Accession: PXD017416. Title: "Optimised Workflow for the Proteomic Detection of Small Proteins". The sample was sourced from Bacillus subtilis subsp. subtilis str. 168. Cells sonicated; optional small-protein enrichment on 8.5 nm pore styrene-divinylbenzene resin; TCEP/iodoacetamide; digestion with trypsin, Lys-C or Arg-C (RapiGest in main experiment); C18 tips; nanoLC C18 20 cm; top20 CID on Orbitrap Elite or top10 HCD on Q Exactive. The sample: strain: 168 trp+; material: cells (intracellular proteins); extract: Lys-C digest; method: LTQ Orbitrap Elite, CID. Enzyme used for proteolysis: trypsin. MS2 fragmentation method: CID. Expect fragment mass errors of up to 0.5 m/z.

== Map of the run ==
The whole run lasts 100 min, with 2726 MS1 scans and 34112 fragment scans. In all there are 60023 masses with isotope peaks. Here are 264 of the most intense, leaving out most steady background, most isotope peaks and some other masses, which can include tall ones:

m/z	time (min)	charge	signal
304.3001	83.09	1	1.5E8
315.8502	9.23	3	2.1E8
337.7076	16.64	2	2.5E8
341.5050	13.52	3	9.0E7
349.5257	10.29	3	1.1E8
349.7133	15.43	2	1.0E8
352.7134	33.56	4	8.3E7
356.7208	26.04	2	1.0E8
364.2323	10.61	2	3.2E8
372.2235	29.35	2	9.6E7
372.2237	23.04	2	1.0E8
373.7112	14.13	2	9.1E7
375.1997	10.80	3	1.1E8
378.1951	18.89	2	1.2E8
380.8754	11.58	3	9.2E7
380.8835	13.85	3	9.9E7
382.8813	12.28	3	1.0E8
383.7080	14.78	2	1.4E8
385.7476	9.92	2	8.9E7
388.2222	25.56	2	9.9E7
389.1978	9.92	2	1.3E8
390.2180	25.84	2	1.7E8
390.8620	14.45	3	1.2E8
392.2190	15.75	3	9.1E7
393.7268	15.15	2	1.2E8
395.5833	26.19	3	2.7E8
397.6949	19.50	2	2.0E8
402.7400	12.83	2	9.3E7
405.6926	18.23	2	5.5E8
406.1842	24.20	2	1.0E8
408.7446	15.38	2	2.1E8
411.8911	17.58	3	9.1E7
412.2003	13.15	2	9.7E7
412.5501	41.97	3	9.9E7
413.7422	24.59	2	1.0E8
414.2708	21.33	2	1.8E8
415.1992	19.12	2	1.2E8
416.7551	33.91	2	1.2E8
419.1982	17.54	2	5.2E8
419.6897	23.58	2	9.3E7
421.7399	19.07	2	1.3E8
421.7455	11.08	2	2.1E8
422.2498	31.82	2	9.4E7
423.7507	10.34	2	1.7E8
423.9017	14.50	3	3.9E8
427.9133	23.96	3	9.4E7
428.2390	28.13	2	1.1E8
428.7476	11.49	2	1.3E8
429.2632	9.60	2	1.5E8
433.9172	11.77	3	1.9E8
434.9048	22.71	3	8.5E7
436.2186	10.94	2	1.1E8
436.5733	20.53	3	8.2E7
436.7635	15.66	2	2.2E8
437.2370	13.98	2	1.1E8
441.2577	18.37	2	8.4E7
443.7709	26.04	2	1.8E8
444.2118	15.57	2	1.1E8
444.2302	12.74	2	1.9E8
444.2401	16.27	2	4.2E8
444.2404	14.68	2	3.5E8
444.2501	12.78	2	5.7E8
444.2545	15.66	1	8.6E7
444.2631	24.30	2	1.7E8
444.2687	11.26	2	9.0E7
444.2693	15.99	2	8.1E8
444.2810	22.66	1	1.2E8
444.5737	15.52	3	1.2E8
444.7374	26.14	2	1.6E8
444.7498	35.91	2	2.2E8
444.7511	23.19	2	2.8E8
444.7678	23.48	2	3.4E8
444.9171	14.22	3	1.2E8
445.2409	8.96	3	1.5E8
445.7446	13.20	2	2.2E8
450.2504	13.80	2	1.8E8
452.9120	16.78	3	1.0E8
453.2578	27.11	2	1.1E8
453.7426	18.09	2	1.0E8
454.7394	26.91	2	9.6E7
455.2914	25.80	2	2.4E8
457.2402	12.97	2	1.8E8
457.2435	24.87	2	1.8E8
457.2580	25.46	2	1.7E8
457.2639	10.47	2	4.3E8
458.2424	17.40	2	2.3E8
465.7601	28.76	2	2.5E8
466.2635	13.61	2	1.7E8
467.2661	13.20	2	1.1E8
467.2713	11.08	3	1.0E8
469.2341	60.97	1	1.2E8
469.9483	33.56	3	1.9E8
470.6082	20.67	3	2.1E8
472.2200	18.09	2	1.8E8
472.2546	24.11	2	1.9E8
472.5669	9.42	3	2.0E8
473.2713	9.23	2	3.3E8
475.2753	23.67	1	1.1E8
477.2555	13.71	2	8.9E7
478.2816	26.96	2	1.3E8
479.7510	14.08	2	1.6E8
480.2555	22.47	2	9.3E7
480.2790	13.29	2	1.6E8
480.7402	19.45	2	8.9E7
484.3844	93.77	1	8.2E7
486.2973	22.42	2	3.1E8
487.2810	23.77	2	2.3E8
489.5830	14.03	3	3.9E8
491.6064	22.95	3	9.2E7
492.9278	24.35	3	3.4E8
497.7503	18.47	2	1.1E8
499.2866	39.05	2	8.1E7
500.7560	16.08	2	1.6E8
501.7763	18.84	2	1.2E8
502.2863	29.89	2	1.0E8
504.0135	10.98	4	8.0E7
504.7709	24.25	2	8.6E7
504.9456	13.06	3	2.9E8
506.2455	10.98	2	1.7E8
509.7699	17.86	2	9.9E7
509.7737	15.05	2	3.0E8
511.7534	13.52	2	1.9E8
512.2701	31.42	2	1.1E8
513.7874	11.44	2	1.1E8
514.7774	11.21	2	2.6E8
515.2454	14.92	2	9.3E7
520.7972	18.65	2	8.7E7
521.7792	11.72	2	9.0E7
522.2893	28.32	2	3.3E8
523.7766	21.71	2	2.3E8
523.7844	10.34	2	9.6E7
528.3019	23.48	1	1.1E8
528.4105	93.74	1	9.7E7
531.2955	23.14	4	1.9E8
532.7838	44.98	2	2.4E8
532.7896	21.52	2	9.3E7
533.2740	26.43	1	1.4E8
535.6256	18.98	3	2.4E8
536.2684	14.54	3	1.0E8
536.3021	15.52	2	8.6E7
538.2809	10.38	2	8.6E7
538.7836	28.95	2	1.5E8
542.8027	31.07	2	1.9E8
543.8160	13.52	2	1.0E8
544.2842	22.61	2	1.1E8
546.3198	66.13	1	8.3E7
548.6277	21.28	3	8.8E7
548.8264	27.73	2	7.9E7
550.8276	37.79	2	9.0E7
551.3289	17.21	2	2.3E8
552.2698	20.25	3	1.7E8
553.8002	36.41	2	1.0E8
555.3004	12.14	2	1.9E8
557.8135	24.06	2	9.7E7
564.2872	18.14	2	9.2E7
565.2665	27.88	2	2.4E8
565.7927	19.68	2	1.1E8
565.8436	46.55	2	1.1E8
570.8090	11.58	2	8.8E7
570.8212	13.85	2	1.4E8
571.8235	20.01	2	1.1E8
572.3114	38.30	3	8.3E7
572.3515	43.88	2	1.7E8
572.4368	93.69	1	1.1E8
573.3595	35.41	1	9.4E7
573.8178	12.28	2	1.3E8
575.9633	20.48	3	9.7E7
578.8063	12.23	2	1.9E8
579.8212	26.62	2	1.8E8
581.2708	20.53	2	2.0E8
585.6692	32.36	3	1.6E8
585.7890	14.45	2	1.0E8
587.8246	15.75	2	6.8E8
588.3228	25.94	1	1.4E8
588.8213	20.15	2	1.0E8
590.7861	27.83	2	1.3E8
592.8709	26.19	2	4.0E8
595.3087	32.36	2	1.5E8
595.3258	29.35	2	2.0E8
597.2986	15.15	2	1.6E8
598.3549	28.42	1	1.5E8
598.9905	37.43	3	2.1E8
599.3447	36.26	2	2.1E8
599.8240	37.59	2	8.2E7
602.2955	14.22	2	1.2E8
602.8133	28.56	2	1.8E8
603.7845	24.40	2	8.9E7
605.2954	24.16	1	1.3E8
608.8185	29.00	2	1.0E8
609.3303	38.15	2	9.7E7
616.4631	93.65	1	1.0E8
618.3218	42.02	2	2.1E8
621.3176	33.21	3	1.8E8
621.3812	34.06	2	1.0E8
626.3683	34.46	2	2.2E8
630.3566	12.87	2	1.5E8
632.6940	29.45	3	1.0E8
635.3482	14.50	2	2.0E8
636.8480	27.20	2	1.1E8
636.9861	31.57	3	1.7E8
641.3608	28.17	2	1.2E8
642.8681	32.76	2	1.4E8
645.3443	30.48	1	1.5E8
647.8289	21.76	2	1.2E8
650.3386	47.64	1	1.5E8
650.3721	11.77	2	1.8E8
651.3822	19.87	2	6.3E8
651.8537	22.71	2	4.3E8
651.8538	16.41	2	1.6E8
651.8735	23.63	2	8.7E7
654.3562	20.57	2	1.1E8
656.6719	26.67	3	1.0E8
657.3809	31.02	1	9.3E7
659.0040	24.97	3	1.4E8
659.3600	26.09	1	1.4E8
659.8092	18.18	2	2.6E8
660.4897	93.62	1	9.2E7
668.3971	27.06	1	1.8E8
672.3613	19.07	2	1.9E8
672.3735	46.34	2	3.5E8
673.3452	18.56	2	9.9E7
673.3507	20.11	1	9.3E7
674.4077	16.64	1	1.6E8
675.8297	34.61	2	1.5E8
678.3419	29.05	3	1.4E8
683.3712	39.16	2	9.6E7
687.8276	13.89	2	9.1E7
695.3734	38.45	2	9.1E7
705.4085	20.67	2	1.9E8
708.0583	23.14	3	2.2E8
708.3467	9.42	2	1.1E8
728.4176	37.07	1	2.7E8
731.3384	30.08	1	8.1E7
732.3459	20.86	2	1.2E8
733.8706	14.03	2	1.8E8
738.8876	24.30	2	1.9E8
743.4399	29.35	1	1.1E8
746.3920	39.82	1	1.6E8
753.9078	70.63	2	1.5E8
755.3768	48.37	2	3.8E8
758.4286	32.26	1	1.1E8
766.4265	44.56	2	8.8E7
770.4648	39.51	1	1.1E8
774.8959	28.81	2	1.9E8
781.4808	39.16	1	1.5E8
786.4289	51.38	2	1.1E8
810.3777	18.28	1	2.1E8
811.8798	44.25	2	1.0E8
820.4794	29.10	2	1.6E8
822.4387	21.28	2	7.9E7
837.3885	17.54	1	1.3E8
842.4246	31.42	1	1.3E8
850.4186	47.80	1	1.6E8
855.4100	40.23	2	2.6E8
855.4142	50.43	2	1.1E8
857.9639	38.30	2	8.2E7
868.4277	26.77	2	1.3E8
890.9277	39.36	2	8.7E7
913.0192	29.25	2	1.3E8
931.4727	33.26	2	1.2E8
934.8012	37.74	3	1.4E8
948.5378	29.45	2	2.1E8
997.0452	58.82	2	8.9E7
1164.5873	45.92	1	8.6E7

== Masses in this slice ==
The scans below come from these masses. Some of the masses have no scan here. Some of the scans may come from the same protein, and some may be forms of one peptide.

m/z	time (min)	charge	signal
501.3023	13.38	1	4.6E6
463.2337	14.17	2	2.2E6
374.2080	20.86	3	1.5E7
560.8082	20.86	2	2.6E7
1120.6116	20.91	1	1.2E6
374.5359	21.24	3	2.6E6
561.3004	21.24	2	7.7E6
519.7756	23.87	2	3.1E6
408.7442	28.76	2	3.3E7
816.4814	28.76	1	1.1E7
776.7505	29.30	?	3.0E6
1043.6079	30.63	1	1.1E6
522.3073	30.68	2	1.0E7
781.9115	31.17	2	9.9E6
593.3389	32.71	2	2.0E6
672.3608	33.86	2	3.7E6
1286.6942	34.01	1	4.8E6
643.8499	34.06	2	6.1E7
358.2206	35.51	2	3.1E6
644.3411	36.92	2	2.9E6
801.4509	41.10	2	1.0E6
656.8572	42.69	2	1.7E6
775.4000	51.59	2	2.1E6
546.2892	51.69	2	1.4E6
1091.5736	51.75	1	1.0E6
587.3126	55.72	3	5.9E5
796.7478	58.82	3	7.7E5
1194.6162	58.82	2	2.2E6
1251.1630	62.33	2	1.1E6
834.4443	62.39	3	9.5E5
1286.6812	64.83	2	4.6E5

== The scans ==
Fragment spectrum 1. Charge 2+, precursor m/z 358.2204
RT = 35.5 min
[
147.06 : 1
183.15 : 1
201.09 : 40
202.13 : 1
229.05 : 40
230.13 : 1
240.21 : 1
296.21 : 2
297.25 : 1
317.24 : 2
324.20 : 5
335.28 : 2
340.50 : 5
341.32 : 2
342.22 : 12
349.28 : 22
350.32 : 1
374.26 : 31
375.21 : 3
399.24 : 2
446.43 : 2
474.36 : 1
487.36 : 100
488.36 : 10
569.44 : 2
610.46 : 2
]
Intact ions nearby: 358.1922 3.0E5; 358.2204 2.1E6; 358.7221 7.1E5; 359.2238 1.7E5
ID: DLLGGLK
Conf.: tentative
Lower-ranked matches: DLIGGIK - tentative
Source protein: ATP synthase subunit delta (atpH, P37811) (or a close relative)
Peak labels for the leading candidate:
* 201.09 = a2
* 229.05 = b2
* 317.24 = y3
* 324.20 = b3-H2O
* 342.22 = b3
* 349.28 = parent-H2O^2+
* 374.26 = y4
* 375.21 = y4 13C
* 399.24 = b4
* 487.36 = y5
* 488.36 = y5 13C

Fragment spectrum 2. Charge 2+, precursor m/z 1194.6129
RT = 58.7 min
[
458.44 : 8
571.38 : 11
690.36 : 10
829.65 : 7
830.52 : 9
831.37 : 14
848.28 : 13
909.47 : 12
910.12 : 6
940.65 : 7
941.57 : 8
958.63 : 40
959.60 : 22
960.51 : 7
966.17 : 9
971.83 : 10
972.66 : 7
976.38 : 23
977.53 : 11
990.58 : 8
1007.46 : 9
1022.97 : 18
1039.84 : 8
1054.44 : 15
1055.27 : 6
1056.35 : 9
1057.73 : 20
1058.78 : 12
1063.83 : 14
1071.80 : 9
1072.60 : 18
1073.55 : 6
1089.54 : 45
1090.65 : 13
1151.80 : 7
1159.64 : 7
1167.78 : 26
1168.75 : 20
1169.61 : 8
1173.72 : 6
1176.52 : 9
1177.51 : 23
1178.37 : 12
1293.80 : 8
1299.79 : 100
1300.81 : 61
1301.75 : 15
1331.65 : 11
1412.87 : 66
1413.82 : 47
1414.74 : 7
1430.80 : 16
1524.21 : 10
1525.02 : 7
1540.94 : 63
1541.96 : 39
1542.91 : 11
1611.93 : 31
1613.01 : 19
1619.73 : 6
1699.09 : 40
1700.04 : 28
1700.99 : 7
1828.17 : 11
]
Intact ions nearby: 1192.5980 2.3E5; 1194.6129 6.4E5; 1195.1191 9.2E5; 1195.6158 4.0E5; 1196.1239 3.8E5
ID: FDIANESAQLNQVEEELIVVK
Conf.: confident
Source protein: ATP synthase subunit delta (atpH, P37811)
Peak labels:
* 458.44 = y4
* 571.38 = y5
* 690.36 = b6
* 829.65 = y7
* 830.52 = b8-H2O
* 831.37 = b8-NH3
* 940.65 = y8-H2O
* 941.57 = y8-NH3
* 958.63 = y8
* 959.60 = y8 13C
* 971.83 = y17^2+
* 976.38 = b9
* 977.53 = b9 13C
* 1057.73 = y9
* 1058.78 = y9 13C
* 1063.83 = y19^2+
* 1072.60 = b10-NH3
* 1073.55 = b10-NH3 13C
* 1089.54 = b10
* 1090.65 = b10 13C
* 1167.78 = y10-H2O
* 1299.79 = y11
* 1300.81 = y11 13C
* 1331.65 = b12
* 1412.87 = y12
* 1413.82 = y12 13C
* 1430.80 = b13
* 1540.94 = y13
* 1541.96 = y13 13C
* 1611.93 = y14
* 1613.01 = y14 13C
* 1699.09 = y15
* 1700.04 = y15 13C
* 1828.17 = y16

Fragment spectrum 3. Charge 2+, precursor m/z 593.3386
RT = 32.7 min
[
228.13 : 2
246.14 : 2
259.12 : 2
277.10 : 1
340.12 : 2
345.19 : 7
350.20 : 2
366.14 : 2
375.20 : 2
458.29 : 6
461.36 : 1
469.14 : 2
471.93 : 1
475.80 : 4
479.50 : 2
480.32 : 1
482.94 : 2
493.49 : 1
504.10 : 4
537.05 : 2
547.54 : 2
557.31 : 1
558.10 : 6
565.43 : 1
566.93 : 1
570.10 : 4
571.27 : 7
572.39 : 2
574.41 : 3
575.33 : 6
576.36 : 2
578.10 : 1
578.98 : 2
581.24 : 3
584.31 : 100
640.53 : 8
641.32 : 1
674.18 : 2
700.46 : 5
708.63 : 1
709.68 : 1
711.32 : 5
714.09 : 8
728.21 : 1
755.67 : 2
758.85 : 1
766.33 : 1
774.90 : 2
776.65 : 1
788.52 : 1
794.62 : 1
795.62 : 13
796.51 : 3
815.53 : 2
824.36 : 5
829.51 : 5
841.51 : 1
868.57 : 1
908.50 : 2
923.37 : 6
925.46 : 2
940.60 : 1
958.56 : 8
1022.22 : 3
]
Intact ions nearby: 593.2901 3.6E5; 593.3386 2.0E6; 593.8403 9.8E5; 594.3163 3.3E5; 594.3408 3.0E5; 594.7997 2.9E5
Compared with scan 2, the neutral mass is about 1202.55 Da lighter. Shared peaks include scan 2's y5, y7 and y8.
ID: QVEEELIVVK
Conf.: confident
Source protein: ATP synthase subunit delta (atpH, P37811)
Peak labels:
* 246.14 = y2
* 345.19 = y3
* 571.27 = y5
* 572.39 = y5 13C
* 584.31 = parent-H2O^2+
* 700.46 = y6
* 711.32 = b6-NH3
* 824.36 = b7-NH3
* 829.51 = y7
* 923.37 = b8-NH3
* 958.56 = y8

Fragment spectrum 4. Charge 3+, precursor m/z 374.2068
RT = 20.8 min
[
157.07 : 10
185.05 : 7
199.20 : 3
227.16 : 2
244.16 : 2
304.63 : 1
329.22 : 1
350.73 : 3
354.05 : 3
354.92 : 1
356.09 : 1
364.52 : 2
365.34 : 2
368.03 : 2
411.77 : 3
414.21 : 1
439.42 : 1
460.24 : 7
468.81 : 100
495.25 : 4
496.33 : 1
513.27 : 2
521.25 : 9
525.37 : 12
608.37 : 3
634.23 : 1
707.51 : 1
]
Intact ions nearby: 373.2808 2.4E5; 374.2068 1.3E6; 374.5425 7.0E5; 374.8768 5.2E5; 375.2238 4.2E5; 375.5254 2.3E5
ID: ALNDVLNHPK
Conf.: confident
Source protein: ATP synthase subunit delta (atpH, P37811)
Peak labels:
* 157.07 = a2
* 185.05 = b2
* 350.73 = y9^3+
* 354.05 = y6^2+
* 411.77 = y7^2+
* 468.81 = y8^2+
* 513.27 = b5
* 525.37 = y9^2+

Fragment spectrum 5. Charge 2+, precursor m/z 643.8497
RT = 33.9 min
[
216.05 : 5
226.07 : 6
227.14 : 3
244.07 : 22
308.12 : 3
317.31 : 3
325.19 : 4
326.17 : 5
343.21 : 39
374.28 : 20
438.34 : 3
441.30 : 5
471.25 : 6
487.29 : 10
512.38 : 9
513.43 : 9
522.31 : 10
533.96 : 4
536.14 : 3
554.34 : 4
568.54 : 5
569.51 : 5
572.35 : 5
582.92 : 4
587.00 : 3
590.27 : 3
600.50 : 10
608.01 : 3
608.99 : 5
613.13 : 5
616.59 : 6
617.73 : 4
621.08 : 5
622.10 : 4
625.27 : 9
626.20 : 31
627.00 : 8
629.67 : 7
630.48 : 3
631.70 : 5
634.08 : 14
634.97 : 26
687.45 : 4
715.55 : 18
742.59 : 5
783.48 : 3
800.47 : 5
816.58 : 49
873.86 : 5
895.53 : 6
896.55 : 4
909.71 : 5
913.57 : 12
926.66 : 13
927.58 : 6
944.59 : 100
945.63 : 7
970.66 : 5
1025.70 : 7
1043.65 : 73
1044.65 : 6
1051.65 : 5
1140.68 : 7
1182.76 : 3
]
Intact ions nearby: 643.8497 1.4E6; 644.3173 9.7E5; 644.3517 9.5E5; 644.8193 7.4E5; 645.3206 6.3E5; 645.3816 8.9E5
ID: NEVQTDLIGGIK
Conf.: confident
Source protein: ATP synthase subunit delta (atpH, P37811)
Peak labels:
* 216.05 = a2
* 226.07 = b2-H2O
* 244.07 = b2
* 317.31 = y3
* 325.19 = b3-H2O
* 326.17 = b3-NH3
* 343.21 = b3
* 374.28 = y4
* 471.25 = b4
* 487.29 = y5
* 513.43 = y10-H2O^2+
* 522.31 = y10^2+
* 554.34 = b5-H2O
* 572.35 = b5
* 587.00 = y11^2+
* 600.50 = y6
* 634.97 = parent-H2O^2+
* 687.45 = b6
* 715.55 = y7
* 783.48 = b7-NH3
* 800.47 = b7
* 816.58 = y8
* 895.53 = b8-H2O
* 913.57 = b8
* 926.66 = y9-H2O
* 944.59 = y9
* 945.63 = y9 13C
* 970.66 = b9
* 1025.70 = y10-H2O
* 1043.65 = y10
* 1044.65 = y10 13C
* 1140.68 = b11

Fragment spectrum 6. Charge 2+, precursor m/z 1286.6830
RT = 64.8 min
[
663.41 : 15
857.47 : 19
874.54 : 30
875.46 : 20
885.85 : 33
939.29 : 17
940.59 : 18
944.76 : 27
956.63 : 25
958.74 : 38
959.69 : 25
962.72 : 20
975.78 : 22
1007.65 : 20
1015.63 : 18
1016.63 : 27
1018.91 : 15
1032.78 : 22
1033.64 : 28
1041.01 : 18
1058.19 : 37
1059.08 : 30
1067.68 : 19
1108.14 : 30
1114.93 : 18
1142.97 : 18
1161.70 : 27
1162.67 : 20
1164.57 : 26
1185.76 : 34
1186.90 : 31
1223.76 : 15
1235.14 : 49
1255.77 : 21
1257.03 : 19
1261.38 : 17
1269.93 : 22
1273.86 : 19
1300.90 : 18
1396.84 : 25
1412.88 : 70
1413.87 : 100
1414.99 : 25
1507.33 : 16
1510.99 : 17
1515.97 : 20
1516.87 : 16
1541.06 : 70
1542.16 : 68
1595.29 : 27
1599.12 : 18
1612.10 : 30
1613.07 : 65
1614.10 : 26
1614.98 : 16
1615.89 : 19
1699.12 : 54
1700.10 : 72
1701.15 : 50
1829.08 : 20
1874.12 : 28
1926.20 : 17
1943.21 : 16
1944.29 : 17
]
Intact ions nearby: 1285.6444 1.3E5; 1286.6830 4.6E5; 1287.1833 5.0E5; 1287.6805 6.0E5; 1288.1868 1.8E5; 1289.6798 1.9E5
Relative to scan 2, the neutral mass is about 184.14 Da heavier. Recurring here: that scan's y8, y12, y13, y14 and y15. Moved by the same mass: scan 2's b6 to 874.54 (b8 here), b10 to 1273.86 (b12 here), b12 to 1515.97 (b14 here).
ID: ALFDIANESAQLNQVEEELIVVK
Conf.: fairly confident
Source protein: ATP synthase subunit delta (atpH, P37811)
Peak labels:
* 857.47 = b8-NH3
* 874.54 = b8
* 875.46 = b8 13C
* 958.74 = y8
* 959.69 = y8 13C
* 1015.63 = b10-NH3
* 1032.78 = b10
* 1185.76 = y10
* 1186.90 = y10 13C
* 1255.77 = b12-H2O
* 1273.86 = b12
* 1412.88 = y12
* 1515.97 = b14
* 1516.87 = b14 13C
* 1541.06 = y13
* 1542.16 = y13 13C
* 1612.10 = y14
* 1699.12 = y15

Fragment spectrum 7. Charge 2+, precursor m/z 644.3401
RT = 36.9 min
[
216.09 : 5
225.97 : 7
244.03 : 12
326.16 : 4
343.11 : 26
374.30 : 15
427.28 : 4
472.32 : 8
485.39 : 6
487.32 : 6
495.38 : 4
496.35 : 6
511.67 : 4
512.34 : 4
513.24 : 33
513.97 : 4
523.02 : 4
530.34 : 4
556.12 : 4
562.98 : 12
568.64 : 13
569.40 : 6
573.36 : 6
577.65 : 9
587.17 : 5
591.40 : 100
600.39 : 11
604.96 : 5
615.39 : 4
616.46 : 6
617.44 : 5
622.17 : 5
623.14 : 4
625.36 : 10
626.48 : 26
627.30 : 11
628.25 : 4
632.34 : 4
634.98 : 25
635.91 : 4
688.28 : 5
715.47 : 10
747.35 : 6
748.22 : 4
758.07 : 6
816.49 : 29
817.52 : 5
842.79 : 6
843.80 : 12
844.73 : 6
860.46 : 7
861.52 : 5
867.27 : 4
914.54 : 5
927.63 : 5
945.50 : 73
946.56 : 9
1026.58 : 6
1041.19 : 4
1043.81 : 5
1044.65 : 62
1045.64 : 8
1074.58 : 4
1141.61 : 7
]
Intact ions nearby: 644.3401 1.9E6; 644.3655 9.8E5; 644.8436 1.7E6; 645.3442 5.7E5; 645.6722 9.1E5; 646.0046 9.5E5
Against scan 5, the neutral mass is about 0.98 Da heavier. Recurring here: that scan's b2, b3, y4, y5, y6, y7 and y8.
ID: NEVQ[Deamidated]TDLIGGIK
Conf.: confident
Source protein: ATP synthase subunit delta (atpH, P37811)
Peak labels:
* 216.09 = a2
* 244.03 = b2
* 326.16 = b3-NH3
* 343.11 = b3
* 374.30 = y4
* 472.32 = b4
* 487.32 = y5
* 573.36 = b5
* 600.39 = y6
* 688.28 = b6
* 715.47 = y7
* 816.49 = y8
* 817.52 = y8 13C
* 914.54 = b8
* 927.63 = y9-H2O
* 945.50 = y9
* 946.56 = y9 13C
* 1026.58 = y10-H2O
* 1044.65 = y10
* 1045.64 = y10 13C
* 1141.61 = b11

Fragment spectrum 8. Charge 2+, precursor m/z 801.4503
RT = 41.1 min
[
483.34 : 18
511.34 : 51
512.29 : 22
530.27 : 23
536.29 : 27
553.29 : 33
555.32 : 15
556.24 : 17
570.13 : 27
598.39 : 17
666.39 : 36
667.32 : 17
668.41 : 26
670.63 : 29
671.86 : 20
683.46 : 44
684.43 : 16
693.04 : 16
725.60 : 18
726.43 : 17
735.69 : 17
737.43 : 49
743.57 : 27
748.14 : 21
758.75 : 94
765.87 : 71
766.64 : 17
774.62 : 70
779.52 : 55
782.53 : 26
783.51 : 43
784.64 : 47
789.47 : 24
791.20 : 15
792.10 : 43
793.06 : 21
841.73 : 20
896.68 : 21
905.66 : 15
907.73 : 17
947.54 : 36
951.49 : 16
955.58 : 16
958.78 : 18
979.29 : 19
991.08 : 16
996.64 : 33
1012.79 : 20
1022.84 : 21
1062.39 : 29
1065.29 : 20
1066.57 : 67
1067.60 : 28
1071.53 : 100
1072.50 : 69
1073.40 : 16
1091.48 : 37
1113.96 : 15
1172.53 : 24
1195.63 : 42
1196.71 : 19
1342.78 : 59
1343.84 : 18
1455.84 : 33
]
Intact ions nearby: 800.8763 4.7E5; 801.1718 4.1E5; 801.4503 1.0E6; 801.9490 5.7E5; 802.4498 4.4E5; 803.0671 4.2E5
ID: RAAIVPELTDEFIK
Conf.: confident
Source protein: ATP synthase subunit delta (atpH, P37811)
Peak labels:
* 483.34 = a5
* 511.34 = b5
* 512.29 = b5 13C
* 536.29 = y4
* 737.43 = b7
* 792.10 = parent-H2O^2+
* 951.49 = b9
* 1066.57 = b10
* 1067.60 = b10 13C
* 1091.48 = y9
* 1195.63 = b11
* 1196.71 = b11 13C
* 1342.78 = b12
* 1343.84 = b12 13C
* 1455.84 = b13

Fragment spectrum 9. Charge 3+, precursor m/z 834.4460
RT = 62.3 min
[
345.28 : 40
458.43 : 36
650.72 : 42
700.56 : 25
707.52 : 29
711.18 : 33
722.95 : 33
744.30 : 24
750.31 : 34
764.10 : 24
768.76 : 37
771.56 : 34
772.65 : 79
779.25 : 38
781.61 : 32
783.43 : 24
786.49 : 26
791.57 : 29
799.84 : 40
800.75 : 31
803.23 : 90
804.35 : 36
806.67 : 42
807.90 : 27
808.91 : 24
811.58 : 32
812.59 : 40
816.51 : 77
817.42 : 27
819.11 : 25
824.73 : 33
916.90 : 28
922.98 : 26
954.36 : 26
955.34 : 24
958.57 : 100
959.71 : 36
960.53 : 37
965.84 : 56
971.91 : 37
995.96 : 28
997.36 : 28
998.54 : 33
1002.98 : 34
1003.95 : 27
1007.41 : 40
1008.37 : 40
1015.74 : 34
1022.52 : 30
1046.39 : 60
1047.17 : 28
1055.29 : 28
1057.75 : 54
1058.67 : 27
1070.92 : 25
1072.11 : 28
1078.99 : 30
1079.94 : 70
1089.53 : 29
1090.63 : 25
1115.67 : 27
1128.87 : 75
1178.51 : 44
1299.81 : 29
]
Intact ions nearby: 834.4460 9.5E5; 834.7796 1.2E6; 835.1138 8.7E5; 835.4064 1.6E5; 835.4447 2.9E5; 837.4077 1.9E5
Against scan 2, the neutral mass is about 113.10 Da heavier. Shared peaks include scan 2's y4, y8, y9, y11 and y17^2+. Moved by the same mass: scan 2's b6 to 803.23 (b7 here), b9 to 1089.53 (b10 here).
ID: LFDIANESAQLNQVEEELIVVK
Conf.: confident
Source protein: ATP synthase subunit delta (atpH, P37811)
Peak labels:
* 345.28 = y3
* 458.43 = y4
* 650.72 = y11^2+
* 700.56 = y6
* 722.95 = b13^2+
* 772.65 = b14^2+
* 786.49 = b7-NH3
* 803.23 = b7
* 804.35 = b7 13C
* 806.67 = y14^2+
* 958.57 = y8
* 959.71 = y8 13C
* 965.84 = b17^2+
* 971.91 = y17^2+
* 1007.41 = y18^2+
* 1022.52 = b18^2+
* 1057.75 = y9
* 1058.67 = y9 13C
* 1078.99 = b19^2+
* 1089.53 = b10
* 1090.63 = b10 13C
* 1128.87 = b20^2+
* 1178.51 = b21^2+
* 1299.81 = y11

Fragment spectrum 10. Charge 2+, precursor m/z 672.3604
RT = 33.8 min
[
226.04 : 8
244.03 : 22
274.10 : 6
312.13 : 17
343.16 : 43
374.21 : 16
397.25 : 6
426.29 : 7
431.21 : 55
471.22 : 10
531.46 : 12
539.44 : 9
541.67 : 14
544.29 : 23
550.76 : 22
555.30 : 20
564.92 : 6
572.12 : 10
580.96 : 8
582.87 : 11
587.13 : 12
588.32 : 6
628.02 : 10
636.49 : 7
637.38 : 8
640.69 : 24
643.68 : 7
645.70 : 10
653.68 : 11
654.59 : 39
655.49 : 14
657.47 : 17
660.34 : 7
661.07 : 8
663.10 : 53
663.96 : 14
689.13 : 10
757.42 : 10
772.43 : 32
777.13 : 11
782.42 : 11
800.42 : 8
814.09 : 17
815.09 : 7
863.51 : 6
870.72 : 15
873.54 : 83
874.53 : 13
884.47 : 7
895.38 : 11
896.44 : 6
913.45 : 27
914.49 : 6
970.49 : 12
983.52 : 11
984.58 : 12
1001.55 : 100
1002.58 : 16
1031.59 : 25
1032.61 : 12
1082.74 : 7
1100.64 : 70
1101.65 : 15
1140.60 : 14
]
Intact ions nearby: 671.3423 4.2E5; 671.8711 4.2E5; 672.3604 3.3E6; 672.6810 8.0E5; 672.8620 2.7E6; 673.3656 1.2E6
ID: none found

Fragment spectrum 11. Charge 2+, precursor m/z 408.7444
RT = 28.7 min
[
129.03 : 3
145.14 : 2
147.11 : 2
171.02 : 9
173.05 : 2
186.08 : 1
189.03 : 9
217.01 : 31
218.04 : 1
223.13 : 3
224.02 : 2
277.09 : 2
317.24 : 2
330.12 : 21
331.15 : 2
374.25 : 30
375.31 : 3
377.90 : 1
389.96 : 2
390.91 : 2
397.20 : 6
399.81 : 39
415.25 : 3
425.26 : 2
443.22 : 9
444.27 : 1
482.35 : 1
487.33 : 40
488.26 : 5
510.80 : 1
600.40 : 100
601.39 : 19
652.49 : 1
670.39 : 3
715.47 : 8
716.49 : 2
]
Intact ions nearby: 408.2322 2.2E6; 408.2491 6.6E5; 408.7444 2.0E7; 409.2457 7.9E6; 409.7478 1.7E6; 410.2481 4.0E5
Compared with scan 5, the neutral mass is about 470.21 Da lighter. Recurring here: scan 5's y3, y4, y5, y6 and y7. Shifted by that mass: scan 5's b6 to 217.01 (b2 here), b7 to 330.12 (b3 here), b8 to 443.22 (b4 here), b11 to 670.39 (b7 here).
ID: TDLIGGIK
Conf.: confident
Source protein: ATP synthase subunit delta (atpH, P37811)
Peak labels:
* 129.03 = y1-H2O
* 147.11 = y1
* 189.03 = a2
* 217.01 = b2
* 317.24 = y3
* 330.12 = b3
* 374.25 = y4
* 375.31 = y4 13C
* 399.81 = parent-H2O^2+
* 415.25 = a4
* 425.26 = b4-H2O
* 443.22 = b4
* 444.27 = b4 13C
* 487.33 = y5
* 488.26 = y5 13C
* 600.40 = y6
* 601.39 = y6 13C
* 670.39 = b7
* 715.47 = y7
* 716.49 = y7 13C

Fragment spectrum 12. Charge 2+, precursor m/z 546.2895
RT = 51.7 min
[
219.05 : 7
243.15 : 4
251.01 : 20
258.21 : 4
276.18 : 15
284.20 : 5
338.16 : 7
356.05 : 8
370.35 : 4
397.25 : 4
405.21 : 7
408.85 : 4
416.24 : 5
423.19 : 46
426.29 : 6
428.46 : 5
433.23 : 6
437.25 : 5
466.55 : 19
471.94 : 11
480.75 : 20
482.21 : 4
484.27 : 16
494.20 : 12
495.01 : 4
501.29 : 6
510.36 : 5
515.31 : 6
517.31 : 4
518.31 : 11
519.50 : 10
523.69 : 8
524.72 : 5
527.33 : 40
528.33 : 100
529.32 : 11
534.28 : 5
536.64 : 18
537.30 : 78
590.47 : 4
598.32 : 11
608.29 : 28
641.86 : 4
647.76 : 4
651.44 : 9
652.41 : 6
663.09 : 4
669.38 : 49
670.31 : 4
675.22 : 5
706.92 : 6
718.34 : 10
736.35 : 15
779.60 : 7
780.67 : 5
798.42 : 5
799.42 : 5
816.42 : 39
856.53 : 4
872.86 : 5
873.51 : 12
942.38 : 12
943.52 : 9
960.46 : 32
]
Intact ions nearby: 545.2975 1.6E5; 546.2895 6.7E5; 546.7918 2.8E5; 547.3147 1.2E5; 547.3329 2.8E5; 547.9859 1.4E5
ID: ELIQNAFGSL
Conf.: confident
Source protein: ATP synthase subunit delta (atpH, P37811)
Peak labels:
* 219.05 = y2
* 243.15 = b2
* 258.21 = y3-H2O
* 276.18 = y3
* 338.16 = b3-H2O
* 405.21 = y4-H2O
* 423.19 = y4
* 484.27 = b4
* 494.20 = y5
* 495.01 = y5 13C
* 537.30 = parent-H2O^2+
* 598.32 = b5
* 608.29 = y6
* 651.44 = b6-H2O
* 669.38 = b6
* 670.31 = b6 13C
* 718.34 = y7-H2O
* 736.35 = y7
* 798.42 = b7-H2O
* 816.42 = b7
* 873.51 = b8
* 942.38 = b9-H2O
* 960.46 = b9

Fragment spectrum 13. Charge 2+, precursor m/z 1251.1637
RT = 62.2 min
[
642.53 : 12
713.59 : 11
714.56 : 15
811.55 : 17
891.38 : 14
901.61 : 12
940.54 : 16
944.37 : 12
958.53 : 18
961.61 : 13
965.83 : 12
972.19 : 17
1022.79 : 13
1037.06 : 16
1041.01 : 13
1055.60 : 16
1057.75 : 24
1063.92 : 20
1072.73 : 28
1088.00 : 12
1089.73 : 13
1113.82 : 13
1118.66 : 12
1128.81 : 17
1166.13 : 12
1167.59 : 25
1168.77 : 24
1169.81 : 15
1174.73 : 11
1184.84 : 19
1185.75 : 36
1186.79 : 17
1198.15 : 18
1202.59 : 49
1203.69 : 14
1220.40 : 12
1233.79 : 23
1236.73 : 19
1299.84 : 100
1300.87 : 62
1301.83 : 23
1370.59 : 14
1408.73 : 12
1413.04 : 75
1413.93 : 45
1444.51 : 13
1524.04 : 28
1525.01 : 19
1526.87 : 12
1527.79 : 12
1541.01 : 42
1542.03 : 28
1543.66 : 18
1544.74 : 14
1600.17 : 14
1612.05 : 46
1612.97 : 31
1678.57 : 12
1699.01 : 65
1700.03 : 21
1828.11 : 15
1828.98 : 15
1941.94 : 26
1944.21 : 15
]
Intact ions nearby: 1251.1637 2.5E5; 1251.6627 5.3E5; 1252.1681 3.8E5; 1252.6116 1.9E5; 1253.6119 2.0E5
The same neutral mass as scan 9, at another charge and at about the same time. Recurring here: that scan's b10, y8, y9 and y11.
ID: LFDIANESAQLNQVEEELIVVK
Conf.: confident
Source protein: ATP synthase subunit delta (atpH, P37811)
Peak labels:
* 811.55 = y7-H2O
* 940.54 = y8-H2O
* 944.37 = b9-NH3
* 958.53 = y8
* 961.61 = b9
* 1057.75 = y9
* 1063.92 = y19^2+
* 1072.73 = b10-NH3
* 1089.73 = b10
* 1185.75 = y10
* 1186.79 = y10 13C
* 1202.59 = b11
* 1203.69 = b11 13C
* 1299.84 = y11
* 1300.87 = y11 13C
* 1413.04 = y12
* 1413.93 = y12 13C
* 1526.87 = b14-NH3
* 1527.79 = b14-NH3 13C
* 1541.01 = y13
* 1542.03 = y13 13C
* 1612.05 = y14
* 1612.97 = y14 13C
* 1699.01 = y15
* 1700.03 = y15 13C
* 1828.11 = y16
* 1828.98 = y16 13C
* 1941.94 = y17

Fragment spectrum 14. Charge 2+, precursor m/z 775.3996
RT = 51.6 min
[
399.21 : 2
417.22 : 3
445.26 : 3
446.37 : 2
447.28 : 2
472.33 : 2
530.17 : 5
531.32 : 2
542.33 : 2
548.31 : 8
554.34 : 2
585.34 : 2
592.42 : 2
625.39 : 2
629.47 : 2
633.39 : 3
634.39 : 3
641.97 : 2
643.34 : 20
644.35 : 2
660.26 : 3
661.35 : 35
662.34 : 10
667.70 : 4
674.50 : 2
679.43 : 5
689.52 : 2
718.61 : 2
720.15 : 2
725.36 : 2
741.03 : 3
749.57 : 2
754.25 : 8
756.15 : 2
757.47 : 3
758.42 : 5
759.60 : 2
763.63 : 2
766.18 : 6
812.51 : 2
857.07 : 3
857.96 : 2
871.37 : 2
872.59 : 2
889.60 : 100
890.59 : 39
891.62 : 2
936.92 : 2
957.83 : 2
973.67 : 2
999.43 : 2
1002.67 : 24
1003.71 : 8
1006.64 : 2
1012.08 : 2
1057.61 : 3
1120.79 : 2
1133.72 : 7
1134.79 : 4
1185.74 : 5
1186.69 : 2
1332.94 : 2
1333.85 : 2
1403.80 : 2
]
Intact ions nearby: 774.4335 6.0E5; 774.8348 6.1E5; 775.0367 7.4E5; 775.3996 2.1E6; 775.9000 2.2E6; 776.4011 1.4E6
ID: TDAEMLPLSQVFAK
Conf.: confident
Source protein: ATP synthase subunit delta (atpH, P37811)
Peak labels:
* 417.22 = b4
* 445.26 = y8^2+
* 530.17 = b5-H2O
* 531.32 = b5-H2O 13C
* 548.31 = b5
* 592.42 = y5
* 633.39 = a6
* 643.34 = b6-H2O
* 661.35 = b6
* 662.34 = b6 13C
* 679.43 = y6
* 758.42 = b7
* 759.60 = b7 13C
* 871.37 = b8
* 889.60 = y8
* 890.59 = y8 13C
* 1002.67 = y9
* 1003.71 = y9 13C
* 1133.72 = y10
* 1134.79 = y10 13C
* 1185.74 = b11
* 1186.69 = b11 13C
* 1403.80 = b13

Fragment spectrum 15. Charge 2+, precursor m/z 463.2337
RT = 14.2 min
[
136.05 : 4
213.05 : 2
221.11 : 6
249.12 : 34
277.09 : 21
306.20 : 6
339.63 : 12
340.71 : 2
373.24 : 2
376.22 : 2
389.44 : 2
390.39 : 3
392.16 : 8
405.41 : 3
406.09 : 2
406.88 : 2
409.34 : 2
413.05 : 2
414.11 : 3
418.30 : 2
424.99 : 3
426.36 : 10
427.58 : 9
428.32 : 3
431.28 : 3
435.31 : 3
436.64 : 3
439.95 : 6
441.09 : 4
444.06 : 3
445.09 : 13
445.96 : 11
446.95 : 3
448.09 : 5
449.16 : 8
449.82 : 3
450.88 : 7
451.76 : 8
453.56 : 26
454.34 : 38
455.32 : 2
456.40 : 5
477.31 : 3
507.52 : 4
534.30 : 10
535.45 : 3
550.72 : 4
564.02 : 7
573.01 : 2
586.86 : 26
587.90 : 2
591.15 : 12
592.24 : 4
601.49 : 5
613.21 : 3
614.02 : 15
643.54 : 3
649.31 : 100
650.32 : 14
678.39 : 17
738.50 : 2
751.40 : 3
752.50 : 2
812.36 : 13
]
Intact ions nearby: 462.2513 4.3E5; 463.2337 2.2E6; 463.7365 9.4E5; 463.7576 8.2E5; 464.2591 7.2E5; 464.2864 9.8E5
ID: IYDGSVSGK
Conf.: fairly confident
Source protein: ATP synthase subunit delta (atpH, P37811)
Peak labels:
* 136.05 = imm(Y)
* 249.12 = a2
* 277.09 = b2
* 373.24 = y4-NH3
* 392.16 = b3
* 449.16 = b4
* 454.34 = parent-H2O^2+
* 477.31 = y5
* 534.30 = y6
* 535.45 = y6 13C
* 649.31 = y7
* 650.32 = y7 13C
* 751.40 = a8
* 812.36 = y8

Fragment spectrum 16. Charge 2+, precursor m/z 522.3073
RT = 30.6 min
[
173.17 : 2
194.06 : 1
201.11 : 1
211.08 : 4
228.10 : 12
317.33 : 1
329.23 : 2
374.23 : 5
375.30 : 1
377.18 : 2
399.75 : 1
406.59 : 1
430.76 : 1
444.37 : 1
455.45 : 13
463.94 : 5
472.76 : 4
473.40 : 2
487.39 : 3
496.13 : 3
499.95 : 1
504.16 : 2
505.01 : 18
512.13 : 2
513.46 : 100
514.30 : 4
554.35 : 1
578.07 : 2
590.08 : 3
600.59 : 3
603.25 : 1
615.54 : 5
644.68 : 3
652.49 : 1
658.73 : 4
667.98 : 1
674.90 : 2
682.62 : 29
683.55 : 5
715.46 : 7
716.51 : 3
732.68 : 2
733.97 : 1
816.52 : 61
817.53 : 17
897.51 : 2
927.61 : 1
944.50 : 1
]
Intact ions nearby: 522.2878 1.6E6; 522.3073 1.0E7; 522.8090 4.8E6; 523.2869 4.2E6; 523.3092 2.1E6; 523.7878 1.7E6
Against scan 11, the neutral mass is about 227.13 Da heavier. Shared peaks include scan 11's y4, y5 and y7. Moved by the same mass: that scan's b7 to 897.51 (b9 here).
ID: VQTDLIGGIK
Conf.: confident
Source protein: ATP synthase subunit delta (atpH, P37811)
Peak labels:
* 211.08 = b2-NH3
* 228.10 = b2
* 329.23 = b3
* 374.23 = y4
* 375.30 = y4 13C
* 463.94 = y9-H2O^2+
* 472.76 = y9^2+
* 487.39 = y5
* 513.46 = parent-H2O^2+
* 715.46 = y7
* 716.51 = y7 13C
* 816.52 = y8
* 817.53 = y8 13C
* 897.51 = b9

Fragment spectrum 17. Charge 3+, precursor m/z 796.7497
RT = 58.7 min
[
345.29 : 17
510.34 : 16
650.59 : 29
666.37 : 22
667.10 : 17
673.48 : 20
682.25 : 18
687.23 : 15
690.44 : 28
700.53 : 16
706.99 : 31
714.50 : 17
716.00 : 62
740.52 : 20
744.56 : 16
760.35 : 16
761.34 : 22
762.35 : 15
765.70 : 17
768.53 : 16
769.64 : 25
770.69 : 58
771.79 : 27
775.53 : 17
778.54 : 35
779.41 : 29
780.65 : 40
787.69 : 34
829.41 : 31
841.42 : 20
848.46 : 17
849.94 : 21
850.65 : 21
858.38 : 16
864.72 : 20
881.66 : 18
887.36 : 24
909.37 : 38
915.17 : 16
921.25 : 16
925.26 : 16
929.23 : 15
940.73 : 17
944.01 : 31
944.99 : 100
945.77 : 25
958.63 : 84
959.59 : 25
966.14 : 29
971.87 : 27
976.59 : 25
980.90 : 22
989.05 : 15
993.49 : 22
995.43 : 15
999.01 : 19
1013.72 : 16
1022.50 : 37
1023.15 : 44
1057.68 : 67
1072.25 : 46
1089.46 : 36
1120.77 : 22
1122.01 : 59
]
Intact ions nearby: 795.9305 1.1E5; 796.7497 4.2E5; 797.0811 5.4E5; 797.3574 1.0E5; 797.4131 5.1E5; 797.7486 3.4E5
The same neutral mass as scan 2, in a different charge state and at about the same time. Shared peaks include that scan's b6, b9, b10, y7, y8, y9 and y17^2+.
ID: FDIANESAQLNQVEEELIVVK
Conf.: confident
Source protein: ATP synthase subunit delta (atpH, P37811)
Peak labels:
* 345.29 = y3
* 650.59 = y11^2+
* 666.37 = b12^2+
* 690.44 = b6
* 700.53 = y6
* 706.99 = y12^2+
* 716.00 = b13^2+
* 760.35 = b7-NH3
* 780.65 = b14^2+
* 829.41 = y7
* 848.46 = b8
* 849.94 = y15^2+
* 909.37 = b16^2+
* 958.63 = y8
* 959.59 = y8 13C
* 966.14 = b17^2+
* 971.87 = y17^2+
* 976.59 = b9
* 1013.72 = b18-H2O^2+
* 1022.50 = b18^2+
* 1057.68 = y9
* 1072.25 = b19^2+
* 1089.46 = b10
* 1122.01 = b20^2+

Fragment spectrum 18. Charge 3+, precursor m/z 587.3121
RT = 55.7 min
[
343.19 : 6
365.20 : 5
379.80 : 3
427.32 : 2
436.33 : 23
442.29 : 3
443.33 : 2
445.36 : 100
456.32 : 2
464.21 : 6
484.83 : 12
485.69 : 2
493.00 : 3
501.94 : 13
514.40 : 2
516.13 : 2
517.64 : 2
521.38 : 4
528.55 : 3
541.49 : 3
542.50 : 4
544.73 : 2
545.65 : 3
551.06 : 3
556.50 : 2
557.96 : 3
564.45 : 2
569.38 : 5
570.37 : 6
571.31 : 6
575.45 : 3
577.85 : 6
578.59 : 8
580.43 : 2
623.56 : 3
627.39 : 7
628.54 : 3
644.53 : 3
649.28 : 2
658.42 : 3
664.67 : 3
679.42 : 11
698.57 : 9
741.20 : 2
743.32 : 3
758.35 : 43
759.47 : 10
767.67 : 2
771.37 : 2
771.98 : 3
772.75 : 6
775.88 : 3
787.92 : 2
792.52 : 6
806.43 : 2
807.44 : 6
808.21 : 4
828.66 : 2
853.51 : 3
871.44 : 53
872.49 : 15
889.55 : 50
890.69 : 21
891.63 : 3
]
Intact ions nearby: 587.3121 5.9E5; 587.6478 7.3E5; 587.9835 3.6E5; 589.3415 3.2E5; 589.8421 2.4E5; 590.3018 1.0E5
Compared with scan 14, this peptide measures about 210.13 Da heavier. Shared peaks include scan 14's y6, y8 and y8^2+. Moved by the same mass: scan 14's b4 to 627.39 (b6 here), b5 to 758.35 (b7 here), b6 to 871.44 (b8 here).
ID: PLTDAEMLPLSQVFAK
Conf.: confident
Source protein: ATP synthase subunit delta (atpH, P37811)
Peak labels:
* 365.20 = y3
* 436.33 = b8^2+ or y8-H2O^2+
* 445.36 = y8^2+
* 464.21 = y4
* 484.83 = b9^2+
* 501.94 = y9^2+
* 627.39 = b6
* 628.54 = b6 13C
* 679.42 = y6
* 698.57 = b13^2+
* 758.35 = b7
* 759.47 = b7 13C
* 792.52 = y7
* 871.44 = b8
* 872.49 = b8 13C
* 889.55 = y8
* 890.69 = y8 13C

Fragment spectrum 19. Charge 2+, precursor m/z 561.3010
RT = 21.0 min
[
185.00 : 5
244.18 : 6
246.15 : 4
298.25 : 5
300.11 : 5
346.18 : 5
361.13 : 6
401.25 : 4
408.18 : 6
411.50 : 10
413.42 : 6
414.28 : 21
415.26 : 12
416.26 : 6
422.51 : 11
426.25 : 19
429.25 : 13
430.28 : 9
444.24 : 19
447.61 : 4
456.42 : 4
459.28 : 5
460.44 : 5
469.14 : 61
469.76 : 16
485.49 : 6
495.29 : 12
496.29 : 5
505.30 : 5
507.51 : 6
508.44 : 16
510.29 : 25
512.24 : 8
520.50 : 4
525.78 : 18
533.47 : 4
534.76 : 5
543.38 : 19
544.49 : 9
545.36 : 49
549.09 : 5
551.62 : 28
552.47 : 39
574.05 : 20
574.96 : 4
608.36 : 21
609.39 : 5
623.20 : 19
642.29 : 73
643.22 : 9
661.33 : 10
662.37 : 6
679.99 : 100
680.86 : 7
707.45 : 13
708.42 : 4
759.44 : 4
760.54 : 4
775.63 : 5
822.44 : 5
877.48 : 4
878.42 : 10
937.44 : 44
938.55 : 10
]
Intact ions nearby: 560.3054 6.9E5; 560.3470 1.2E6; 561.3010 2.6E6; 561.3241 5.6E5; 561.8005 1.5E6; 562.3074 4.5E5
Against scan 4, the neutral mass is about 0.99 Da heavier. Recurring here: scan 4's b2, y8^2+ and y9^2+.
ID: ALN[Deamidated]DVLNHPK
Conf.: confident
Source protein: ATP synthase subunit delta (atpH, P37811)
Peak labels:
* 185.00 = b2
* 244.18 = y2
* 300.11 = b3
* 469.14 = y8^2+
* 495.29 = y4
* 525.78 = y9^2+
* 552.47 = parent-H2O^2+
* 608.36 = y5
* 707.45 = y6
* 708.42 = y6 13C
* 822.44 = y7
* 878.42 = b8
* 937.44 = y8
* 938.55 = y8 13C

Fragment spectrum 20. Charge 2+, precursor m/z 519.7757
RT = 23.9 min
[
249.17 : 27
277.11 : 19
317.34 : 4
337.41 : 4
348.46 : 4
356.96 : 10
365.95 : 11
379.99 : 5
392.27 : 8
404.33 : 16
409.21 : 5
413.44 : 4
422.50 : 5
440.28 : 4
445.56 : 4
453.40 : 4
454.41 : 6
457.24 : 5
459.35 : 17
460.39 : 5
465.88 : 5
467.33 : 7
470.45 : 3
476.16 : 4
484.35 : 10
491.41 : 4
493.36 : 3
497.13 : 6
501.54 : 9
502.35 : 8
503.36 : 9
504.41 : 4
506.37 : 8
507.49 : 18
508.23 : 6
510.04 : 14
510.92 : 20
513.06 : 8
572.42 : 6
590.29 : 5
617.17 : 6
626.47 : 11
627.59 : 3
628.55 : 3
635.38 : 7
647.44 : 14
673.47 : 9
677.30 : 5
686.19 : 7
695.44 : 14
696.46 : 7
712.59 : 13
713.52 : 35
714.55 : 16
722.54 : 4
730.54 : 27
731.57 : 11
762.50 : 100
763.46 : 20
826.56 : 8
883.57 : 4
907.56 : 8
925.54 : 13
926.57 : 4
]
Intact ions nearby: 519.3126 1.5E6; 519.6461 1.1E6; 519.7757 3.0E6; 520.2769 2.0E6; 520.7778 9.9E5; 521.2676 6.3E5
Compared with scan 15, this peptide measures about 113.08 Da heavier. Recurring here: scan 15's b2 and b3. Moved by the same mass: that scan's y6 to 647.44 (y7 here), y7 to 762.50 (y8 here), y8 to 925.54 (y9 here).
ID: IYDGSVSGKL
Conf.: confident
Source protein: ATP synthase subunit delta (atpH, P37811)
Peak labels:
* 249.17 = a2
* 277.11 = b2
* 317.34 = y3
* 392.27 = b3
* 404.33 = y4
* 503.36 = y5
* 504.41 = y5 13C
* 510.92 = parent-H2O^2+
* 572.42 = y6-H2O
* 635.38 = b6
* 647.44 = y7
* 722.54 = b7
* 762.50 = y8
* 763.46 = y8 13C
* 925.54 = y9
* 926.57 = y9 13C

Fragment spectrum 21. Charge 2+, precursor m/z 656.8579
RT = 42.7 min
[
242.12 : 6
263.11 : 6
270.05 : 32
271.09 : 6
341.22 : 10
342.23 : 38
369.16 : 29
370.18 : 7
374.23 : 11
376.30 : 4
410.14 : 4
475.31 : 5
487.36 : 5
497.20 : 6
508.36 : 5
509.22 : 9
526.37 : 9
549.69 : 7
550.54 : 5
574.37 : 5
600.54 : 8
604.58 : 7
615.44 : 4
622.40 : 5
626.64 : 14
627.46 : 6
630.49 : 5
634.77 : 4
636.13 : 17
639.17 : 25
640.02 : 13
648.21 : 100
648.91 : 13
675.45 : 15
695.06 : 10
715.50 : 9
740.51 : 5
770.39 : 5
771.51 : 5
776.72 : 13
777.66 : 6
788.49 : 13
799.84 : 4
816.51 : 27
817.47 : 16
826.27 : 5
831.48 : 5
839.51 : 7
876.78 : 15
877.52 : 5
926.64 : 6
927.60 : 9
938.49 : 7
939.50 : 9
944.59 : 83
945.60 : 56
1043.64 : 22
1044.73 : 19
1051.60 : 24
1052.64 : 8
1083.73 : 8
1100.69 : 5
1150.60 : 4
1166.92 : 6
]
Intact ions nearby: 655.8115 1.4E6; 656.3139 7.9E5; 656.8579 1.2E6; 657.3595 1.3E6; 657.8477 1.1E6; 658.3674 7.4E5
Compared with scan 5, the neutral mass is about 26.02 Da heavier. Recurring here: scan 5's y4, y5, y6, y7, y8, y9 and y10. Shifted by that mass: scan 5's b2 to 270.05, b3 to 369.16, b4 to 497.20, b8 to 939.50.
ID: [Delta:H(2)C(2)]-NEVQTDLIGGIK
Conf.: fairly confident
Source protein: ATP synthase subunit delta (atpH, P37811)
Peak labels:
* 270.05 = b2
* 341.22 = a3
* 369.16 = b3
* 370.18 = b3 13C
* 374.23 = y4
* 487.36 = y5
* 497.20 = b4
* 600.54 = y6
* 648.21 = parent-H2O^2+
* 715.50 = y7
* 816.51 = y8
* 817.47 = y8 13C
* 926.64 = y9-H2O
* 927.60 = y9-NH3
* 939.50 = b8
* 944.59 = y9
* 945.60 = y9 13C
* 1043.64 = y10

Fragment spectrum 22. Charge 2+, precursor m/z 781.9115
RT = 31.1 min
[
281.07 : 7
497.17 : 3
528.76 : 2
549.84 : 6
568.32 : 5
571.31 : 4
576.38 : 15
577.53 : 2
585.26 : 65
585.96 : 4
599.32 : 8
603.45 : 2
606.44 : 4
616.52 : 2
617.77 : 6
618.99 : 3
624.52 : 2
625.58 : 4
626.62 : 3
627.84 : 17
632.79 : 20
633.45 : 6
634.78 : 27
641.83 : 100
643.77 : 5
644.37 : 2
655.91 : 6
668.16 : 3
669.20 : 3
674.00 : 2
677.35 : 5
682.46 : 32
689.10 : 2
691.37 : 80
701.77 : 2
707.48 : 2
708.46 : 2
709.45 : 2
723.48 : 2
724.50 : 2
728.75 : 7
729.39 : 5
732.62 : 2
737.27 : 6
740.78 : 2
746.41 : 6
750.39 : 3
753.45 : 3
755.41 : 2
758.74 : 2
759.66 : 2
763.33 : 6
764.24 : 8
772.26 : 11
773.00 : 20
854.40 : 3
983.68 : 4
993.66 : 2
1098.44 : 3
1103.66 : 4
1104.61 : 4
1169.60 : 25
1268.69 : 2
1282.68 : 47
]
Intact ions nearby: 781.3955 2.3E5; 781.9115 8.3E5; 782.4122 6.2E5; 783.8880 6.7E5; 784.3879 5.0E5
ID: LANVARQTEDAIVY
Conf.: confident
Source protein: ATP synthase subunit delta (atpH, P37811)
Peak labels:
* 576.38 = b11-H2O^2+
* 585.26 = b11^2+
* 625.58 = b6
* 632.79 = y11^2+
* 641.83 = b12^2+
* 682.46 = b13-H2O^2+
* 691.37 = b13^2+ or y6-H2O
* 753.45 = b7
* 773.00 = parent-H2O^2+
* 854.40 = b8
* 983.68 = b9
* 1098.44 = b10
* 1169.60 = b11
* 1282.68 = b12

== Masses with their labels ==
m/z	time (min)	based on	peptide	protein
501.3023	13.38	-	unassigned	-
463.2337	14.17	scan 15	IYDGSVSGK	atpH
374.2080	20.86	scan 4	ALNDVLNHPK	atpH
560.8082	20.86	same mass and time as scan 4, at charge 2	ALNDVLNHPK	atpH
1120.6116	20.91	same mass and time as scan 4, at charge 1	ALNDVLNHPK	atpH
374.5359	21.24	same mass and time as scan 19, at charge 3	ALN[Deamidated]DVLNHPK	atpH
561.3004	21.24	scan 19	ALN[Deamidated]DVLNHPK	atpH
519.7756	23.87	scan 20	IYDGSVSGKL	atpH
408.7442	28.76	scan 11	TDLIGGIK	atpH
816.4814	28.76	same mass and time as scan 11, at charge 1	TDLIGGIK	atpH
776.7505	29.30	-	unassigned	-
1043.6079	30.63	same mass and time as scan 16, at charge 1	VQTDLIGGIK	atpH
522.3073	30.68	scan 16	VQTDLIGGIK	atpH
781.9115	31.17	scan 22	LANVARQTEDAIVY	atpH
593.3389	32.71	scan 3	QVEEELIVVK	atpH
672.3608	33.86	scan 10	unassigned	-
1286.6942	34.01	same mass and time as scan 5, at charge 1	NEVQTDLIGGIK	atpH
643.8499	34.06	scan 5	NEVQTDLIGGIK	atpH
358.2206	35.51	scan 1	DLLGGLK (I or L uncertain)	atpH (or a close relative)
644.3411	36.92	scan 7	NEVQ[Deamidated]TDLIGGIK	atpH
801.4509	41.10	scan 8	RAAIVPELTDEFIK	atpH
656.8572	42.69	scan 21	[Delta:H(2)C(2)]-NEVQTDLIGGIK	atpH
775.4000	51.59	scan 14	TDAEMLPLSQVFAK	atpH
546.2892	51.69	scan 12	ELIQNAFGSL	atpH
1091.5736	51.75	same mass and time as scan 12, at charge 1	ELIQNAFGSL	atpH
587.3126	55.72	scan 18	PLTDAEMLPLSQVFAK	atpH
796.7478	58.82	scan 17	FDIANESAQLNQVEEELIVVK	atpH
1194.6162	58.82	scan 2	FDIANESAQLNQVEEELIVVK	atpH
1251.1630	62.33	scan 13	LFDIANESAQLNQVEEELIVVK	atpH
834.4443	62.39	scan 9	LFDIANESAQLNQVEEELIVVK	atpH
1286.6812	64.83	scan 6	ALFDIANESAQLNQVEEELIVVK	atpH

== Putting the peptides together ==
- Scans 1, 2, 3, 4, 5, 6, 7, 8, 9, 11, 12, 13, 14, 15, 16, 17, 18, 19, 20, 21 and 22: 16 peptides of ATP synthase subunit delta (atpH, P37811). These scans cover residues 13-35, 43-52, 60-69, 85-112, 116-131, 142-153 and 160-169 of its 181 residues. 1 of the peptides could also come from a close relative.